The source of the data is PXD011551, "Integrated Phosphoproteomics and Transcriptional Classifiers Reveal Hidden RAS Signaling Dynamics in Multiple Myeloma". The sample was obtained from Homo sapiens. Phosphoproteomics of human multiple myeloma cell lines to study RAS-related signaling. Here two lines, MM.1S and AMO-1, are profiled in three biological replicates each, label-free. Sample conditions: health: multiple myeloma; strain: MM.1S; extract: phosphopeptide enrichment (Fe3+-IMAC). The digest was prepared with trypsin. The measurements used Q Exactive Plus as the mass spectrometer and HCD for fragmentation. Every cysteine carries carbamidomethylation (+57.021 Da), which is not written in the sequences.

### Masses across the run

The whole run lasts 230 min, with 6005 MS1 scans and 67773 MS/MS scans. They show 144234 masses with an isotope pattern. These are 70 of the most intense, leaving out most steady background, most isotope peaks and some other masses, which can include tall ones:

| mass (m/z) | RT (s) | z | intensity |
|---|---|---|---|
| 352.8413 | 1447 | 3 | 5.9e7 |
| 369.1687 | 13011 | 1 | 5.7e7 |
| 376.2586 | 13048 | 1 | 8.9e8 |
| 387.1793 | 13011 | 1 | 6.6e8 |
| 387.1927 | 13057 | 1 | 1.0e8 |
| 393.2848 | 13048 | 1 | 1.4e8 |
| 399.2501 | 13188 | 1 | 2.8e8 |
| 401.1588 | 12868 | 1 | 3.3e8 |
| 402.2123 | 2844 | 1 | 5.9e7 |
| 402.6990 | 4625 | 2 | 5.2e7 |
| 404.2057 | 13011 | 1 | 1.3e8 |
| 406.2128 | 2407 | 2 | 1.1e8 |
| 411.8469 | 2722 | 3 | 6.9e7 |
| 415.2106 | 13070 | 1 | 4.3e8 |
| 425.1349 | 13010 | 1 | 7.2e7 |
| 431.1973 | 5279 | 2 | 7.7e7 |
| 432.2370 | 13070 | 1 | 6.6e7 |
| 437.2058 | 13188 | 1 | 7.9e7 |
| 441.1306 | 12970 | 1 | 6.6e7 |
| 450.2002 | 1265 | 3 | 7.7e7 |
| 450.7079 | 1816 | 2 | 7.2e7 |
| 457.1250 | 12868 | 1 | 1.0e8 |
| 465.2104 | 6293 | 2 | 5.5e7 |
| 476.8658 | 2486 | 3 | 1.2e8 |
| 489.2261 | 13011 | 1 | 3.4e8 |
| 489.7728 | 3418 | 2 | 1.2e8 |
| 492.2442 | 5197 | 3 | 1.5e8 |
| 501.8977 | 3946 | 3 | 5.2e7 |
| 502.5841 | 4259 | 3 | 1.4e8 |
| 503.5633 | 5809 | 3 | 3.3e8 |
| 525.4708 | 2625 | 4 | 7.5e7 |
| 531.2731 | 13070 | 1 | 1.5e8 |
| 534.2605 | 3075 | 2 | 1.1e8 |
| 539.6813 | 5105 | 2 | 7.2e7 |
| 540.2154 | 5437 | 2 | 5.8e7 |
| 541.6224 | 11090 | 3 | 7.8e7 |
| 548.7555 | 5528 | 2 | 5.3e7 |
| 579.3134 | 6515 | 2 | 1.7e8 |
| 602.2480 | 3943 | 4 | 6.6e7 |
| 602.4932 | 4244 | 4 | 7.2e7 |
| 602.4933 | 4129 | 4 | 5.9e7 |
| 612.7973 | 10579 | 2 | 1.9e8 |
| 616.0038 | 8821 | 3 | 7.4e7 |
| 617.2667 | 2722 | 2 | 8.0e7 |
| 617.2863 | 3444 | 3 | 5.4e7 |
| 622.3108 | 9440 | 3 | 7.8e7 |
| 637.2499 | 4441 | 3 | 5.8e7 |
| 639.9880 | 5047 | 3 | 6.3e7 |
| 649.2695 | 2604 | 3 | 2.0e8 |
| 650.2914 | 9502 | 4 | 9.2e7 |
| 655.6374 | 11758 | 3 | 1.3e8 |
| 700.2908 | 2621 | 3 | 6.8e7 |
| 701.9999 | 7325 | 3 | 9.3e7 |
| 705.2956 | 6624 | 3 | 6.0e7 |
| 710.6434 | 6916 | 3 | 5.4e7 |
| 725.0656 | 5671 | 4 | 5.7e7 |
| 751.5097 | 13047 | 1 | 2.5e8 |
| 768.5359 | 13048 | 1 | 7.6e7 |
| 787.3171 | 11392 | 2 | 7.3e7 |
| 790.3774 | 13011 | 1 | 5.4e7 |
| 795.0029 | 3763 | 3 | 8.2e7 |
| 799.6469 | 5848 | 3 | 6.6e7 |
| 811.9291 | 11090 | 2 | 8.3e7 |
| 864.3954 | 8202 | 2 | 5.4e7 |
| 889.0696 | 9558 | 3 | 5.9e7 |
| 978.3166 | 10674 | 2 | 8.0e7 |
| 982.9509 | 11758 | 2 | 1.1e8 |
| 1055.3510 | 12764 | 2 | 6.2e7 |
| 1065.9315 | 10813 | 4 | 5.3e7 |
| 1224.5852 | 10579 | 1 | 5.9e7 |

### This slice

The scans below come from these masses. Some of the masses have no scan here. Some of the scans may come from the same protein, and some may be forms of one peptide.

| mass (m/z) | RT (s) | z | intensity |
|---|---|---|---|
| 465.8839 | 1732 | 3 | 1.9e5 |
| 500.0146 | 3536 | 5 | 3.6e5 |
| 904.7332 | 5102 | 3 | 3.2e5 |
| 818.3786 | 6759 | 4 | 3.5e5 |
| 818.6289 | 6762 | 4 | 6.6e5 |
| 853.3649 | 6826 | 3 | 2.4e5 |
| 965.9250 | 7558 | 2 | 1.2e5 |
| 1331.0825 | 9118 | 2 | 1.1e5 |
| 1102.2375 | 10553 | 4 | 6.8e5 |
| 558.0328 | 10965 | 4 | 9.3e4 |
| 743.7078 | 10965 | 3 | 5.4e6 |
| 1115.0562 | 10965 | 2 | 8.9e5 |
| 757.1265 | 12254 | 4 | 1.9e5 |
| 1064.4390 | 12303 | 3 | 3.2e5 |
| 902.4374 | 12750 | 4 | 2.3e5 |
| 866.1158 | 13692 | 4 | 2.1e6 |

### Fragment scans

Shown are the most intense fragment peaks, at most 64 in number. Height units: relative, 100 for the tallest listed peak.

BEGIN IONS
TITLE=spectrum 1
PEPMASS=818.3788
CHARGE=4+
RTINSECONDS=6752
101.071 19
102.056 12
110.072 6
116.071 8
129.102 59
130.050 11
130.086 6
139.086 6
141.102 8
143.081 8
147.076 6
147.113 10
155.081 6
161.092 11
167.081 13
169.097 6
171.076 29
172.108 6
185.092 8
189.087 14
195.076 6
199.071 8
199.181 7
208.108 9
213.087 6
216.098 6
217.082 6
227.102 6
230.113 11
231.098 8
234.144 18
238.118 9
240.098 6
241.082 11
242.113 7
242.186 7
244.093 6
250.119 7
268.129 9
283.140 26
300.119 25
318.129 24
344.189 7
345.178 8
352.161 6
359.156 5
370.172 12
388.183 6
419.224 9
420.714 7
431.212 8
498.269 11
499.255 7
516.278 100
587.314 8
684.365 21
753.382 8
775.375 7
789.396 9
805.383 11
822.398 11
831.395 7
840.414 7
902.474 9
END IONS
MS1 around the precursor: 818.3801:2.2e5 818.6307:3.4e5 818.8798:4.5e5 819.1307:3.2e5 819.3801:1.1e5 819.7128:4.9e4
Proposed peptides:
  STELKTEIKEEEDQPSTSATQSS[Phospho]PAPGQSK [0.80]
  STELKTEIKEEEDQPSTSATQS[Phospho]SPAPGQSK [0.05]
The fragments leave the site open.
Source protein: Histone acetyltransferase p300 (EP300, Q09472)
Ions assigned under the best match: 516.278 -> y5; 129.102 -> y1-H2O; 171.076 -> b2-H2O; 283.140 -> int. PGQ; 300.119 -> b3-H2O; 318.129 -> b3; 684.365 -> y7; 101.071 -> immonium Q; 234.144 -> y2; 189.087 -> b2; 167.081 -> int. PS-H2O; 102.056 -> immonium E; 370.172 -> int. PGQS; 498.269 -> y5-H2O; 230.113 -> int. TQ; 161.092 -> a2; 147.113 -> y1; 902.474 -> b8; 419.224 -> y4; 789.396 -> b7; 431.212 -> b4; 753.382 -> y8-H3PO4; 185.092 -> int. PS; 587.314 -> y6; 231.098 -> int. TE; 141.102 -> int. PA-CO; 345.178 -> y3-NH3; 499.255 -> y5-NH3; 840.414 -> y9-H3PO4; 344.189 -> y3-H2O; 242.186 -> int. LK; 420.714 -> y9-H3PO4^2; 155.081 -> int. PG; 130.086 -> y1-NH3; 169.097 -> int. PA; 244.093 -> int. DQ; 213.087 -> int. TE-H2O; 388.183 -> int. SATQ; 216.098 -> int. QS

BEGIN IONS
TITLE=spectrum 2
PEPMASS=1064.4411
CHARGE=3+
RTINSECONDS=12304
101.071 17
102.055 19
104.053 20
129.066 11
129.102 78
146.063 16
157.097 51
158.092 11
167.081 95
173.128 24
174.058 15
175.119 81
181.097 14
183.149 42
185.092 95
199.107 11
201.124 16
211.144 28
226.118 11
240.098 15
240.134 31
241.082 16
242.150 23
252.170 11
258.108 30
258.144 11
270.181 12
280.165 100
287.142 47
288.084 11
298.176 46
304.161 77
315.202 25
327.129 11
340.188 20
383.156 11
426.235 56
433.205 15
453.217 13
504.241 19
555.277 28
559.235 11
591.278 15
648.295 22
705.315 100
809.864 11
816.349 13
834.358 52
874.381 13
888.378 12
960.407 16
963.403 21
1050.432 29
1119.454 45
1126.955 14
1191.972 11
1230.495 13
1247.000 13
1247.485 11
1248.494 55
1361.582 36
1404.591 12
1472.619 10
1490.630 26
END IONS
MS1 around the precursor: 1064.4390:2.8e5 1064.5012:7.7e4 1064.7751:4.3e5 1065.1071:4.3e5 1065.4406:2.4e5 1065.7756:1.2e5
Proposed peptides:
  [Acetyl]-MLPSLQESMDGDEKELES[Phospho]SEEGGSAEER [0.90]
  [Acetyl]-MLPSLQESMDGDEKELESS[Phospho]EEGGSAEER [0.05]
The fragments leave the site open.
Source protein: Protein Njmu-R1 (C17orf75, Q9HAS0)
Ions assigned under the best match: 280.165 -> int. LPS-H2O; 705.315 -> y7; 167.081 -> int. PS-H2O; 185.092 -> int. PS; 175.119 -> y1; 304.161 -> y2; 426.235 -> int. PSLQ; 1248.494 -> y12-H3PO4; 834.358 -> y8; 157.097 -> int. PS-CO; 287.142 -> b2; 298.176 -> int. LPS; 1119.454 -> y11-H3PO4; 183.149 -> int. LP-CO; 1361.582 -> y13-H3PO4; 240.134 -> int. EK-H2O; 258.108 -> int. QE; 1050.432 -> y10; 211.144 -> int. LP; 555.277 -> int. PSLQE; 1490.630 -> y14-H3PO4; 173.128 -> int. SL-CO; 242.150 -> int. LQ; 648.295 -> y6; 963.403 -> y9; 104.053 -> immonium M; 504.241 -> y4; 102.055 -> immonium E; 101.071 -> immonium Q; 960.407 -> y18-H3PO4^2; 201.124 -> int. SL; 146.063 -> a1; 433.205 -> y3; 240.098 -> int. QE-H2O; 174.058 -> b1; 591.278 -> y5; 1126.955 -> y21-H3PO4^2; 816.349 -> y8-H2O; 453.217 -> b4-H2O; 874.381 -> y16-H3PO4^2; 258.144 -> int. EK; 288.084 -> int. DGD; 158.092 -> y1-NH3; 809.864 -> y15-H3PO4^2

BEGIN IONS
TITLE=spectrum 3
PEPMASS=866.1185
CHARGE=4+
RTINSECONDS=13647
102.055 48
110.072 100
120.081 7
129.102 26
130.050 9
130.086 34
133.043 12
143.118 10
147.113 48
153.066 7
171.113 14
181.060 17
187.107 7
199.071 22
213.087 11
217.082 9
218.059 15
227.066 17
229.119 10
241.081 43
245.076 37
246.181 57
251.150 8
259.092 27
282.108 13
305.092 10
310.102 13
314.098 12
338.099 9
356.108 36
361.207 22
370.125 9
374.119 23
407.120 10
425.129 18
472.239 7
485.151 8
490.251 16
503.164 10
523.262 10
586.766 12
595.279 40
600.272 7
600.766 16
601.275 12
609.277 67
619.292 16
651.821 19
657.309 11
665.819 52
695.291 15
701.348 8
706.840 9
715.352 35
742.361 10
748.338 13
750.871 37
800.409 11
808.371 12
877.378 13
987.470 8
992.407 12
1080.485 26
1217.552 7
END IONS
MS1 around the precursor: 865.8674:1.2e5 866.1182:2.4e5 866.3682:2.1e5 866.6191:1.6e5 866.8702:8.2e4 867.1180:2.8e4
Proposed peptides: unassigned

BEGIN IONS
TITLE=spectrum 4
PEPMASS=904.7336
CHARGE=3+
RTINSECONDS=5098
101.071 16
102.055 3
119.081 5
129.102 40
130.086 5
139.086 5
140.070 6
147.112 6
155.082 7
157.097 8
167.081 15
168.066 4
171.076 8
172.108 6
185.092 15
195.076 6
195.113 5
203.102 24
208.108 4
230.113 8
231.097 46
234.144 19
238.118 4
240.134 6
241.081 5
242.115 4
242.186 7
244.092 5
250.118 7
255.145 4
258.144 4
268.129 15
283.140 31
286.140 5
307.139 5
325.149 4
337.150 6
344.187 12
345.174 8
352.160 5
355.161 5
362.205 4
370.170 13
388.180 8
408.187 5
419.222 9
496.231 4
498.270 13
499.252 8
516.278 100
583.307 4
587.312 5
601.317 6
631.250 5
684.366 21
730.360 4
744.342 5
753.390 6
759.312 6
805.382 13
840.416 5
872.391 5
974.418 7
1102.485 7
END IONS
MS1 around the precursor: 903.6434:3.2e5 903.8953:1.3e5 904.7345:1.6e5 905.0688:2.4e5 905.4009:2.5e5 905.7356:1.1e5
Proposed peptides:
  TEIKEEEDQPSTSATQSS[Phospho]PAPGQSK [0.80]
  TEIKEEEDQPSTSATQS[Phospho]SPAPGQSK [0.10]
The fragments leave the site open.
Source protein: Histone acetyltransferase p300 (EP300, Q09472)
Ions assigned under the best match: 516.278 -> y5; 231.097 -> b2; 129.102 -> y1-H2O; 283.140 -> int. PGQ; 203.102 -> a2; 684.366 -> y7; 234.144 -> y2; 101.071 -> immonium Q; 268.129 -> int. PST-H2O; 167.081 -> int. PS-H2O; 185.092 -> int. PS; 498.270 -> y5-H2O; 370.170 -> int. PGQS; 419.222 -> y4; 499.252 -> y5-NH3; 345.174 -> y3-NH3; 230.113 -> int. TQ; 388.180 -> int. SATQ; 157.097 -> int. PS-CO; 242.186 -> int. IK; 1102.485 -> b9; 155.082 -> int. PG; 601.317 -> b5; 240.134 -> int. KE-H2O; 147.112 -> y1; 753.390 -> y8-H3PO4; 840.416 -> y9-H3PO4; 130.086 -> y1-NH3; 244.092 -> int. DQ; 286.140 -> int. PST; 587.312 -> y6; 362.205 -> y3; 730.360 -> b6; 258.144 -> int. KE; 583.307 -> b5-H2O; 102.055 -> immonium E

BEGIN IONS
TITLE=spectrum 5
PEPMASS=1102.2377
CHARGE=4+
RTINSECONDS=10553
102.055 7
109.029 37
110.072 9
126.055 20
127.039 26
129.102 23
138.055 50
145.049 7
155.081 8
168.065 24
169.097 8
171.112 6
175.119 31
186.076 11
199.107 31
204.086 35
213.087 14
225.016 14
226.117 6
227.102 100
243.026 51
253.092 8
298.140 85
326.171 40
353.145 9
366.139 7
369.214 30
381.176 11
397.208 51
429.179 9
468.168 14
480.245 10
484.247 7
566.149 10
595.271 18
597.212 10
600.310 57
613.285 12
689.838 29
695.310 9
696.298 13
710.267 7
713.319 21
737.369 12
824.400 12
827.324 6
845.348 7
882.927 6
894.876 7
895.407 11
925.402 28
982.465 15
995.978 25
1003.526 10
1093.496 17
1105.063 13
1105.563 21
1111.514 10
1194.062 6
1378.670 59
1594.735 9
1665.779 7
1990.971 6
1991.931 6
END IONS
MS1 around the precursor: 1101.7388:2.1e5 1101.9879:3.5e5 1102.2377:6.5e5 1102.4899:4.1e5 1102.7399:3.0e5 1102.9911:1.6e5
Proposed peptides: no peptide assigned

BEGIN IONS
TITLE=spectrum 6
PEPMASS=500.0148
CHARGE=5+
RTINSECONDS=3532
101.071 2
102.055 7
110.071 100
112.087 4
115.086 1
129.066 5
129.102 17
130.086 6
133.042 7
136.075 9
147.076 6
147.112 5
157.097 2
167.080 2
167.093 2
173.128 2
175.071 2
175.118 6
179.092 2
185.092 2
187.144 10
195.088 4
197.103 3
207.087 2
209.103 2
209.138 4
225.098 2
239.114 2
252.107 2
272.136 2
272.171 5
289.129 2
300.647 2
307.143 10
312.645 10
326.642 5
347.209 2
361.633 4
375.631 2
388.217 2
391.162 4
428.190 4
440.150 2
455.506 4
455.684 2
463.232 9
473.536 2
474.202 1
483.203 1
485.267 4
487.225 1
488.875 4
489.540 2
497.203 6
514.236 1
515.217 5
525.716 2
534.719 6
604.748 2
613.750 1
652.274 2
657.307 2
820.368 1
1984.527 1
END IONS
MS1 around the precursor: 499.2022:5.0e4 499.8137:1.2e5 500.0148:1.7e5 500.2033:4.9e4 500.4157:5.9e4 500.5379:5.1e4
Proposed peptides:
  RDS[Phospho]SSHEETGASHTLYGHGVCK with an M+1 precursor [0.40]
  RDSS[Phospho]SHEETGASHTLYGHGVCK with an M+1 precursor [0.35]
  RDSSS[Phospho]HEETGASHTLYGHGVCK with an M+1 precursor [0.20]
The fragments leave the site open.
Source protein: Forkhead box protein P2 (FOXP2, O15409)
Ions assigned under the best match: 110.071 -> immonium H; 129.102 -> y1-H2O; 307.143 -> y2; 136.075 -> immonium Y; 463.232 -> y4; 133.042 -> immonium C(cam); 102.055 -> immonium E; 147.076 -> int. SS-CO; 130.086 -> y1-NH3; 534.719 -> b10-H3PO4^2; 326.642 -> b6-H3PO4^2; 515.217 -> b5-H3PO4; 129.066 -> int. GA; 147.112 -> y1; 112.087 -> immonium R-NH3; 428.190 -> b4-H3PO4; 391.162 -> b7-H3PO4^2; 195.088 -> int. GH; 197.103 -> int. SH-CO; 167.093 -> int. GH-CO; 225.098 -> int. SH; 175.071 -> int. SS; 657.307 -> y6; 375.631 -> b6^2; 455.684 -> b8-H3PO4^2; 101.071 -> int. GA-CO; 652.274 -> b6-H3PO4; 440.150 -> b7^2; 157.097 -> int. GV; 300.647 -> y5^2; 272.136 -> b2; 252.107 -> int. GHG; 207.087 -> int. SH-H2O; 289.129 -> y2-H2O; 239.114 -> int. HT; 820.368 -> y7; 613.750 -> b12-H3PO4^2

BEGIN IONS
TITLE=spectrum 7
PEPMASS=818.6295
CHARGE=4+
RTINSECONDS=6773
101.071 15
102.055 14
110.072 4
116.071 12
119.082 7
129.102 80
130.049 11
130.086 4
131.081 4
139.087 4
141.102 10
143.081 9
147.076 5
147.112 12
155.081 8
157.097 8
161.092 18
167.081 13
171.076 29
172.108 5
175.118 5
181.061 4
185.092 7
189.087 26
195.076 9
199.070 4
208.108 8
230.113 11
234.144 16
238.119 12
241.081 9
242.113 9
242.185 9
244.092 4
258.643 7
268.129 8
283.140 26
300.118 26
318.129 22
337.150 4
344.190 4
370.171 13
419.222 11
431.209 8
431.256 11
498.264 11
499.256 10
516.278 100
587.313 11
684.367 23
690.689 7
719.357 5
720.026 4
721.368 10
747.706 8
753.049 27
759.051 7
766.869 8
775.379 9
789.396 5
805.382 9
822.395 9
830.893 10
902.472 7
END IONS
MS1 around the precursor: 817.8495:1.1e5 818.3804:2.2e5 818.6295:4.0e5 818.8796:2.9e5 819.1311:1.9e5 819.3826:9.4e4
Proposed peptides:
  STELKTEIKEEEDQPSTSATQSS[Phospho]PAPGQSK with an M+1 precursor [0.40]
  STELKTEIKEEEDQPSTSATQS[Phospho]SPAPGQSK with an M+1 precursor [0.15]
  STELKTEIKEEEDQPS[Phospho]TSATQSSPAPGQSK with an M+1 precursor [0.10]
  STELKTEIKEEEDQPSTS[Phospho]ATQSSPAPGQSK with an M+1 precursor [0.10]
The fragments leave the site open.
Source protein: Histone acetyltransferase p300 (EP300, Q09472), if the peptide is right
Ions assigned under the best match: 516.278 -> y5; 129.102 -> y1-H2O; 171.076 -> b2-H2O; 189.087 -> b2; 283.140 -> int. PGQ; 300.118 -> b3-H2O; 684.367 -> y7; 318.129 -> b3; 161.092 -> a2; 234.144 -> y2; 101.071 -> immonium Q; 102.055 -> immonium E; 167.081 -> int. PS-H2O; 370.171 -> int. PGQS; 147.112 -> y1; 419.222 -> y4; 498.264 -> y5-H2O; 230.113 -> int. TQ; 587.313 -> y6; 830.893 -> b14^2; 242.185 -> int. LK; 766.869 -> b13^2; 431.209 -> b4; 157.097 -> int. PS-CO; 155.081 -> int. PG; 185.092 -> int. PS; 258.643 -> y5^2; 902.472 -> b8; 789.396 -> b7; 344.190 -> y3-H2O; 130.086 -> y1-NH3; 244.092 -> int. DQ

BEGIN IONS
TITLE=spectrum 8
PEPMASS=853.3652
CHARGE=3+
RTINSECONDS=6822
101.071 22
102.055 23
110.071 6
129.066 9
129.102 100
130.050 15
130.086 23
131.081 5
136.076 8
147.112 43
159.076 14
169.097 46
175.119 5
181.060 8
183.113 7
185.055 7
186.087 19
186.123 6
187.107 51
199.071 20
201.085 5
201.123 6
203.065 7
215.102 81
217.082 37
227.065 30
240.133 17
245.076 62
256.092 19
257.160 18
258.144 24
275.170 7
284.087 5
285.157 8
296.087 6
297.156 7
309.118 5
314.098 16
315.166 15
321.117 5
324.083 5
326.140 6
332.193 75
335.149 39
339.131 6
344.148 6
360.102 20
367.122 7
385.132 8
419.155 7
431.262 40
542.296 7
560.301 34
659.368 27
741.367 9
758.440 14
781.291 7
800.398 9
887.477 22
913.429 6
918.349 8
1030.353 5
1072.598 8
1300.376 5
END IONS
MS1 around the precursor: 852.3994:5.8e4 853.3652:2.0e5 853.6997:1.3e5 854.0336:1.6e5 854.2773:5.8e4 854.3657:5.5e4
Proposed peptides:
  VDEDSAEDTQS[Phospho]NDGKEVVEVGQK [0.70]
  VDEDSAEDT[Phospho]QSNDGKEVVEVGQK [0.20]
The fragments leave the site open.
Source protein: STE20-like serine/threonine-protein kinase (SLK, Q9H2G2)
Ions assigned under the best match: 129.102 -> y1-H2O; 215.102 -> b2; 332.193 -> y3; 245.076 -> int. DE; 187.107 -> a2; 147.112 -> y1; 431.262 -> y4; 217.082 -> int. DT; 560.301 -> y5; 227.065 -> int. DE-H2O; 659.368 -> y6; 258.144 -> y2-NH3; 130.086 -> y1-NH3; 102.055 -> immonium E; 101.071 -> immonium Q; 887.477 -> y8; 360.102 -> int. DED; 199.071 -> int. DT-H2O; 186.087 -> int. GQ; 257.160 -> y2-H2O; 315.166 -> y3-NH3; 758.440 -> y7; 159.076 -> int. SA; 800.398 -> y15-H3PO4^2; 285.157 -> int. VGQ; 1072.598 -> y10; 275.170 -> y2; 203.065 -> int. DS; 185.055 -> int. DS-H2O; 542.296 -> y5-H2O; 326.140 -> b3-H2O; 186.123 -> int. GK; 344.148 -> b3; 201.085 -> int. AE; 131.081 -> int. SA-CO

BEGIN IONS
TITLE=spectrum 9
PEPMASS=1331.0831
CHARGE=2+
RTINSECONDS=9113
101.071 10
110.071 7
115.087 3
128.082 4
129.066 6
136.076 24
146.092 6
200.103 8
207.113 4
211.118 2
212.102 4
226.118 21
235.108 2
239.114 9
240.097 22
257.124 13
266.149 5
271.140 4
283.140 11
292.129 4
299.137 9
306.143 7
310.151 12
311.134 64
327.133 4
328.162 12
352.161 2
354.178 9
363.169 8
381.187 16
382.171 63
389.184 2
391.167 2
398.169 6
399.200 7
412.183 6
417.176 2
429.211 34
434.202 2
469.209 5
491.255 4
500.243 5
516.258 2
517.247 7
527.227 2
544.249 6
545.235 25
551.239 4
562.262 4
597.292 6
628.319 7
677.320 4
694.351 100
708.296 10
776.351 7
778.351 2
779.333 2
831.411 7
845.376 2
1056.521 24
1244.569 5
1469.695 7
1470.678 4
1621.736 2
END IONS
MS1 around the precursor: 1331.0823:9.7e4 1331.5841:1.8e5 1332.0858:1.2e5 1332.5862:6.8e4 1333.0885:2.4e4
Proposed peptides:
  QQAAYYAQTS[Phospho]PQGMPQHPPAPQGQ [0.80]
  QQAAYYAQT[Phospho]SPQGMPQHPPAPQGQ [0.15]
The fragments leave the site open.
Source protein: Far upstream element-binding protein 1 (FUBP1, Q96AE4)
Ions assigned under the best match: 694.351 -> y7; 311.134 -> b3-NH3; 382.171 -> b4-NH3; 429.211 -> y4; 545.235 -> b5-NH3; 136.076 -> immonium Y; 1056.521 -> y10; 240.097 -> b2-NH3; 226.118 -> int. PQ; 381.187 -> b4-H2O; 257.124 -> b2; 310.151 -> b3-H2O; 328.162 -> b3; 283.140 -> int. PQG; 101.071 -> a1; 708.296 -> b6-NH3; 239.114 -> b2-H2O; 354.178 -> int. APQG; 299.137 -> int. YY-CO; 200.103 -> int. QA; 363.169 -> int. YAQ; 399.200 -> b4; 1469.695 -> y14; 306.143 -> int. AAY; 831.411 -> y8; 110.071 -> immonium H; 628.319 -> int. PQHPPA; 597.292 -> y6; 544.249 -> b5-H2O; 129.066 -> y1-H2O; 412.183 -> y4-NH3; 398.169 -> int. AYY; 1244.569 -> y12; 266.149 -> int. PPA; 500.243 -> y5; 469.209 -> int. AAYY; 677.320 -> y7-NH3; 327.133 -> int. YY; 271.140 -> int. QAA; 562.262 -> b5; 207.113 -> int. AY-CO; 235.108 -> int. AY; 778.351 -> b7-H2O; 434.202 -> int. QAAY; 779.333 -> b7-NH3

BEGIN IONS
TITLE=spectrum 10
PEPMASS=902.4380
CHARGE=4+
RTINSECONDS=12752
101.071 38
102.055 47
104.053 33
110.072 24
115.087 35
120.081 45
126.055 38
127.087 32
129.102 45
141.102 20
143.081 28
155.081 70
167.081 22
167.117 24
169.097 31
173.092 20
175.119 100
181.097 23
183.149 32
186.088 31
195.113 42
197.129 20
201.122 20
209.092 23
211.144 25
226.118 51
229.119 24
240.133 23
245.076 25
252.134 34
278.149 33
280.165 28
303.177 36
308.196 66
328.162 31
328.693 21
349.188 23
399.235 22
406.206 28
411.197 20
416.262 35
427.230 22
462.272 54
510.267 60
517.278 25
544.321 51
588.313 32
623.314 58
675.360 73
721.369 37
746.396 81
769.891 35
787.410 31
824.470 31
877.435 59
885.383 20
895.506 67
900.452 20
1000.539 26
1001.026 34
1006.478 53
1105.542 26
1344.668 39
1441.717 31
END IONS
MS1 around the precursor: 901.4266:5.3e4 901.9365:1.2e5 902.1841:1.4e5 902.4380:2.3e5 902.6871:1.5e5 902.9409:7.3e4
Proposed peptides:
  AAGQVT[Phospho]PPT[Phospho]PPQTAQPPLPGPPPAAVEMAMQIQR with an M+2 precursor [0.90]
  AAGQVT[Phospho]PPTPPQT[Phospho]AQPPLPGPPPAAVEMAMQIQR with an M+2 precursor [0.05]
The fragments leave the site open.
Source protein: Histone acetyltransferase p300 (EP300, Q09472)
Ions assigned under the best match: 175.119 -> y1; 746.396 -> y6; 675.360 -> y5; 308.196 -> int. PPL; 510.267 -> b6-H3PO4; 877.435 -> y7; 623.314 -> int. PPQTAQ; 462.272 -> int. PPLPG; 1006.478 -> y8; 544.321 -> y4; 102.055 -> immonium E; 1344.668 -> y12; 101.071 -> immonium Q; 721.369 -> y13^2; 303.177 -> y2; 416.262 -> y3; 115.087 -> a2; 769.891 -> y14^2; 252.134 -> int. PGP; 104.053 -> immonium M; 1441.717 -> y13; 328.162 -> b4; 143.081 -> b2; 1105.542 -> y9; 517.278 -> int. PGPPPA; 240.133 -> int. PAA; 349.188 -> int. PGPP; 427.230 -> b5; 399.235 -> y3-NH3; 885.383 -> b9-H3PO4

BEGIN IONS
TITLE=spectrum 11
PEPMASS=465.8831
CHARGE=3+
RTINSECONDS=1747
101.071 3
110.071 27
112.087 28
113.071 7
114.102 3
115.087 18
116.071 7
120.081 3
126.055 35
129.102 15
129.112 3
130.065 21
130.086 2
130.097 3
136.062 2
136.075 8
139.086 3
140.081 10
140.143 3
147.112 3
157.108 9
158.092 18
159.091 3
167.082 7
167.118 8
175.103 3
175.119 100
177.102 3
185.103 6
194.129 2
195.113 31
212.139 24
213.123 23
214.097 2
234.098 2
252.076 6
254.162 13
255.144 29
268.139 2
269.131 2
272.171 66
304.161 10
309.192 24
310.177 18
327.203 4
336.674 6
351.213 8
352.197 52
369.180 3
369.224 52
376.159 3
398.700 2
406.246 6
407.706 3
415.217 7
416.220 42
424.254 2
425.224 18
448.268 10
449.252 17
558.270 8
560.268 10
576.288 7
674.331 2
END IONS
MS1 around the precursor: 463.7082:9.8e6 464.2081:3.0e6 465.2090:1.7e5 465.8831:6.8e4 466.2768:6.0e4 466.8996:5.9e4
Proposed peptides: unidentified

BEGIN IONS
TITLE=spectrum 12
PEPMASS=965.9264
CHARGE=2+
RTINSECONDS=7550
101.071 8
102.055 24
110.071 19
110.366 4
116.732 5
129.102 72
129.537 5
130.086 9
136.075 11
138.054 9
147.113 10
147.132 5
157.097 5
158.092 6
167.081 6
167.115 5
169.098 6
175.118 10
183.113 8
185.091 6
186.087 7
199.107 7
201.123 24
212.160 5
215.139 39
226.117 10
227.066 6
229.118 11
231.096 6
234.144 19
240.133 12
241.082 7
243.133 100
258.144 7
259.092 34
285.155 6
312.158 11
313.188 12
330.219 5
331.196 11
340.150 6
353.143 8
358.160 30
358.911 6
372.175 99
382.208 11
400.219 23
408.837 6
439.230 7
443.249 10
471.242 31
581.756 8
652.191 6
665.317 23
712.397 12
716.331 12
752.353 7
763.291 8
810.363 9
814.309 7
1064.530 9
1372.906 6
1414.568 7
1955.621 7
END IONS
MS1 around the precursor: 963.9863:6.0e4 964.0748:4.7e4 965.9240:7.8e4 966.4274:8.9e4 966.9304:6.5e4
Proposed peptides:
  IEEVLSPEGS[Phospho]PSKS[Phospho]PSK [0.95]
Source protein: Gamma-adducin (ADD3, Q9UEY8)
Ions assigned: 243.133 -> b2; 372.175 -> b3; 129.102 -> y1-H2O; 215.139 -> a2; 259.092 -> int. EE; 471.242 -> b4; 358.160 -> int. EEV; 102.055 -> immonium E; 201.123 -> int. LS; 400.219 -> y4-H3PO4; 234.144 -> y2; 712.397 -> y7-H3PO4; 313.188 -> y3-H2O; 331.196 -> y3; 229.118 -> int. EV; 147.113 -> y1; 443.249 -> a4; 130.086 -> y1-NH3; 581.756 -> y11-H3PO4^2; 183.113 -> int. LS-H2O; 241.082 -> int. EE-H2O; 340.150 -> int. EEV-H2O; 167.081 -> int. SP-H2O; 185.091 -> int. SP; 231.096 -> int. EE-CO; 157.097 -> int. SP-CO

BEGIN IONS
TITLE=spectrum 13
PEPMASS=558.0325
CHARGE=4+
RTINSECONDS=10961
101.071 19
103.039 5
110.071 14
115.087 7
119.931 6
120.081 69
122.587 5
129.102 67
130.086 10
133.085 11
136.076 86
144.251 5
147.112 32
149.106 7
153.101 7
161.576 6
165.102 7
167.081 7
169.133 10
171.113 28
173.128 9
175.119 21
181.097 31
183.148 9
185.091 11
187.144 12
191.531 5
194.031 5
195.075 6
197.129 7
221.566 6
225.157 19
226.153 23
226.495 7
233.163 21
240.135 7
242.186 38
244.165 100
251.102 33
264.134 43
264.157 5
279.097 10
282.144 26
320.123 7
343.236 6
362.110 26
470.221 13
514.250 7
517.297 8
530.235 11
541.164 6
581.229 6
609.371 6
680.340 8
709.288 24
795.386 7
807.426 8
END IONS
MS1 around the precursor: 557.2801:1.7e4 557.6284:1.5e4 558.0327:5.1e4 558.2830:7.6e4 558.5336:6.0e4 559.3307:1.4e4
Proposed peptides:
  KLS[Phospho]GDQITLPTTVDYSSVPK [0.85]
Source protein: Receptor-binding cancer antigen expressed on SiSo cells (EBAG9, O00559)
Ions assigned: 244.165 -> y2; 136.076 -> immonium Y; 129.102 -> y1-H2O; 242.186 -> b2; 147.112 -> y1; 709.288 -> b6; 226.153 -> y2-H2O; 101.071 -> immonium Q; 225.157 -> b2-NH3; 130.086 -> y1-NH3; 517.297 -> y5; 795.386 -> y7; 514.250 -> int. PTTVD; 581.229 -> b5; 343.236 -> y3; 122.587 -> y2^2

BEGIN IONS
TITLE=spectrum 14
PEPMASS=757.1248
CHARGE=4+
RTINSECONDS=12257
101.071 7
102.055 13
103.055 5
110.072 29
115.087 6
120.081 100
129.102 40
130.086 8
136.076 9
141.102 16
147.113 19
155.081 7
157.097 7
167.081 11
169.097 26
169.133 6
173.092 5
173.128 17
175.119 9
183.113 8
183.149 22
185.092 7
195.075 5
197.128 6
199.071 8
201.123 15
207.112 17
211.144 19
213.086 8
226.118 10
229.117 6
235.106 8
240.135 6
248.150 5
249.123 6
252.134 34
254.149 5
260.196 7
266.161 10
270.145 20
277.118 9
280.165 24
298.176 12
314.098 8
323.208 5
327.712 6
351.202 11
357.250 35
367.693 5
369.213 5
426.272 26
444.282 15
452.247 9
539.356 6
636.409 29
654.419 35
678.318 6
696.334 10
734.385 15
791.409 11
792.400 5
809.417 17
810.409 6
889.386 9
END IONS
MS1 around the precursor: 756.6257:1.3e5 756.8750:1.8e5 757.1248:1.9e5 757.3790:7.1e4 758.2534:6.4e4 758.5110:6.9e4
Proposed peptides:
  HKSDVEIPATVTAFSFEDDTVPLS[Phospho]PLK with an M+2 precursor [0.55]
  HKSDVEIPATVTAFSFEDDT[Phospho]VPLSPLK with an M+2 precursor [0.10]
  HKSDVEIPATVTAFS[Phospho]FEDDTVPLSPLK with an M+2 precursor [0.10]
  HKSDVEIPAT[Phospho]VTAFSFEDDTVPLSPLK with an M+2 precursor [0.10]
The fragments leave the site open.
Source protein: Gamma-adducin (ADD3, Q9UEY8), if the peptide is right
Ions assigned under the best match: 120.081 -> immonium F; 129.102 -> y1-H2O; 357.250 -> y3; 252.134 -> int. PAT-H2O; 636.409 -> y6-H3PO4; 110.072 -> immonium H; 426.272 -> y4-H3PO4; 280.165 -> int. TVP-H2O; 270.145 -> int. PAT; 147.113 -> y1; 809.417 -> b7; 734.385 -> y6; 102.055 -> immonium E; 298.176 -> int. TVP; 791.409 -> b7-H2O; 266.161 -> b2; 696.334 -> b6; 130.086 -> y1-NH3; 260.196 -> y2; 678.318 -> b6-H2O; 539.356 -> y5-H3PO4; 792.400 -> b15^2; 369.213 -> int. PATV; 248.150 -> b2-H2O; 367.693 -> y6^2

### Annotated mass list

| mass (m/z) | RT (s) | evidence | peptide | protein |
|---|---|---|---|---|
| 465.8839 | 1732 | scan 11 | no label | - |
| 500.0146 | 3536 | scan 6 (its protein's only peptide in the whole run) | RDS[Phospho]SSHEETGASHTLYGHGVCK with an M+1 precursor (site uncertain) | FOXP2 (rests on one peptide) |
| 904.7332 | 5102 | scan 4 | TEIKEEEDQPSTSATQSS[Phospho]PAPGQSK (site uncertain) | EP300 |
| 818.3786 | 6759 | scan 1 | STELKTEIKEEEDQPSTSATQSS[Phospho]PAPGQSK (site uncertain) | EP300 |
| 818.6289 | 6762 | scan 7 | STELKTEIKEEEDQPSTSATQSS[Phospho]PAPGQSK with an M+1 precursor (only a guess) | EP300, if the peptide is right |
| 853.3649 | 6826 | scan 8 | VDEDSAEDTQS[Phospho]NDGKEVVEVGQK (site uncertain) | SLK |
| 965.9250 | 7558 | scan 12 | IEEVLSPEGS[Phospho]PSKS[Phospho]PSK | ADD3 |
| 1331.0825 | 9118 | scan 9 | QQAAYYAQTS[Phospho]PQGMPQHPPAPQGQ (site uncertain) | FUBP1 |
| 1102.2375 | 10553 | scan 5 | no label | - |
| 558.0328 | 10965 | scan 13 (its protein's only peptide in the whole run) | KLS[Phospho]GDQITLPTTVDYSSVPK | EBAG9 (rests on one peptide) |
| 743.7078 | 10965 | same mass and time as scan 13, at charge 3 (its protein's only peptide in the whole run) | KLS[Phospho]GDQITLPTTVDYSSVPK | EBAG9 (rests on one peptide) |
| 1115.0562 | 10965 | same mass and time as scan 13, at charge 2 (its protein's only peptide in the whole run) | KLS[Phospho]GDQITLPTTVDYSSVPK | EBAG9 (rests on one peptide) |
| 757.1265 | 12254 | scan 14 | HKSDVEIPATVTAFSFEDDTVPLS[Phospho]PLK with an M+2 precursor (uncertain) | ADD3, if the peptide is right |
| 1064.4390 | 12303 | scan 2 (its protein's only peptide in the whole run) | [Acetyl]-MLPSLQESMDGDEKELES[Phospho]SEEGGSAEER (site uncertain) | C17orf75 (rests on one peptide) |
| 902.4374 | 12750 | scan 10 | AAGQVT[Phospho]PPT[Phospho]PPQTAQPPLPGPPPAAVEMAMQIQR with an M+2 precursor (site uncertain) | EP300 |
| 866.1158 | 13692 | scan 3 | no label | - |

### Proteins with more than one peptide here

- Scans 1, 4 and 10: 3 peptides of Histone acetyltransferase p300 (EP300, Q09472). These scans cover residues 1016-1045 and 1901-1934 of its 2414 residues. Scan 7 may belong here too.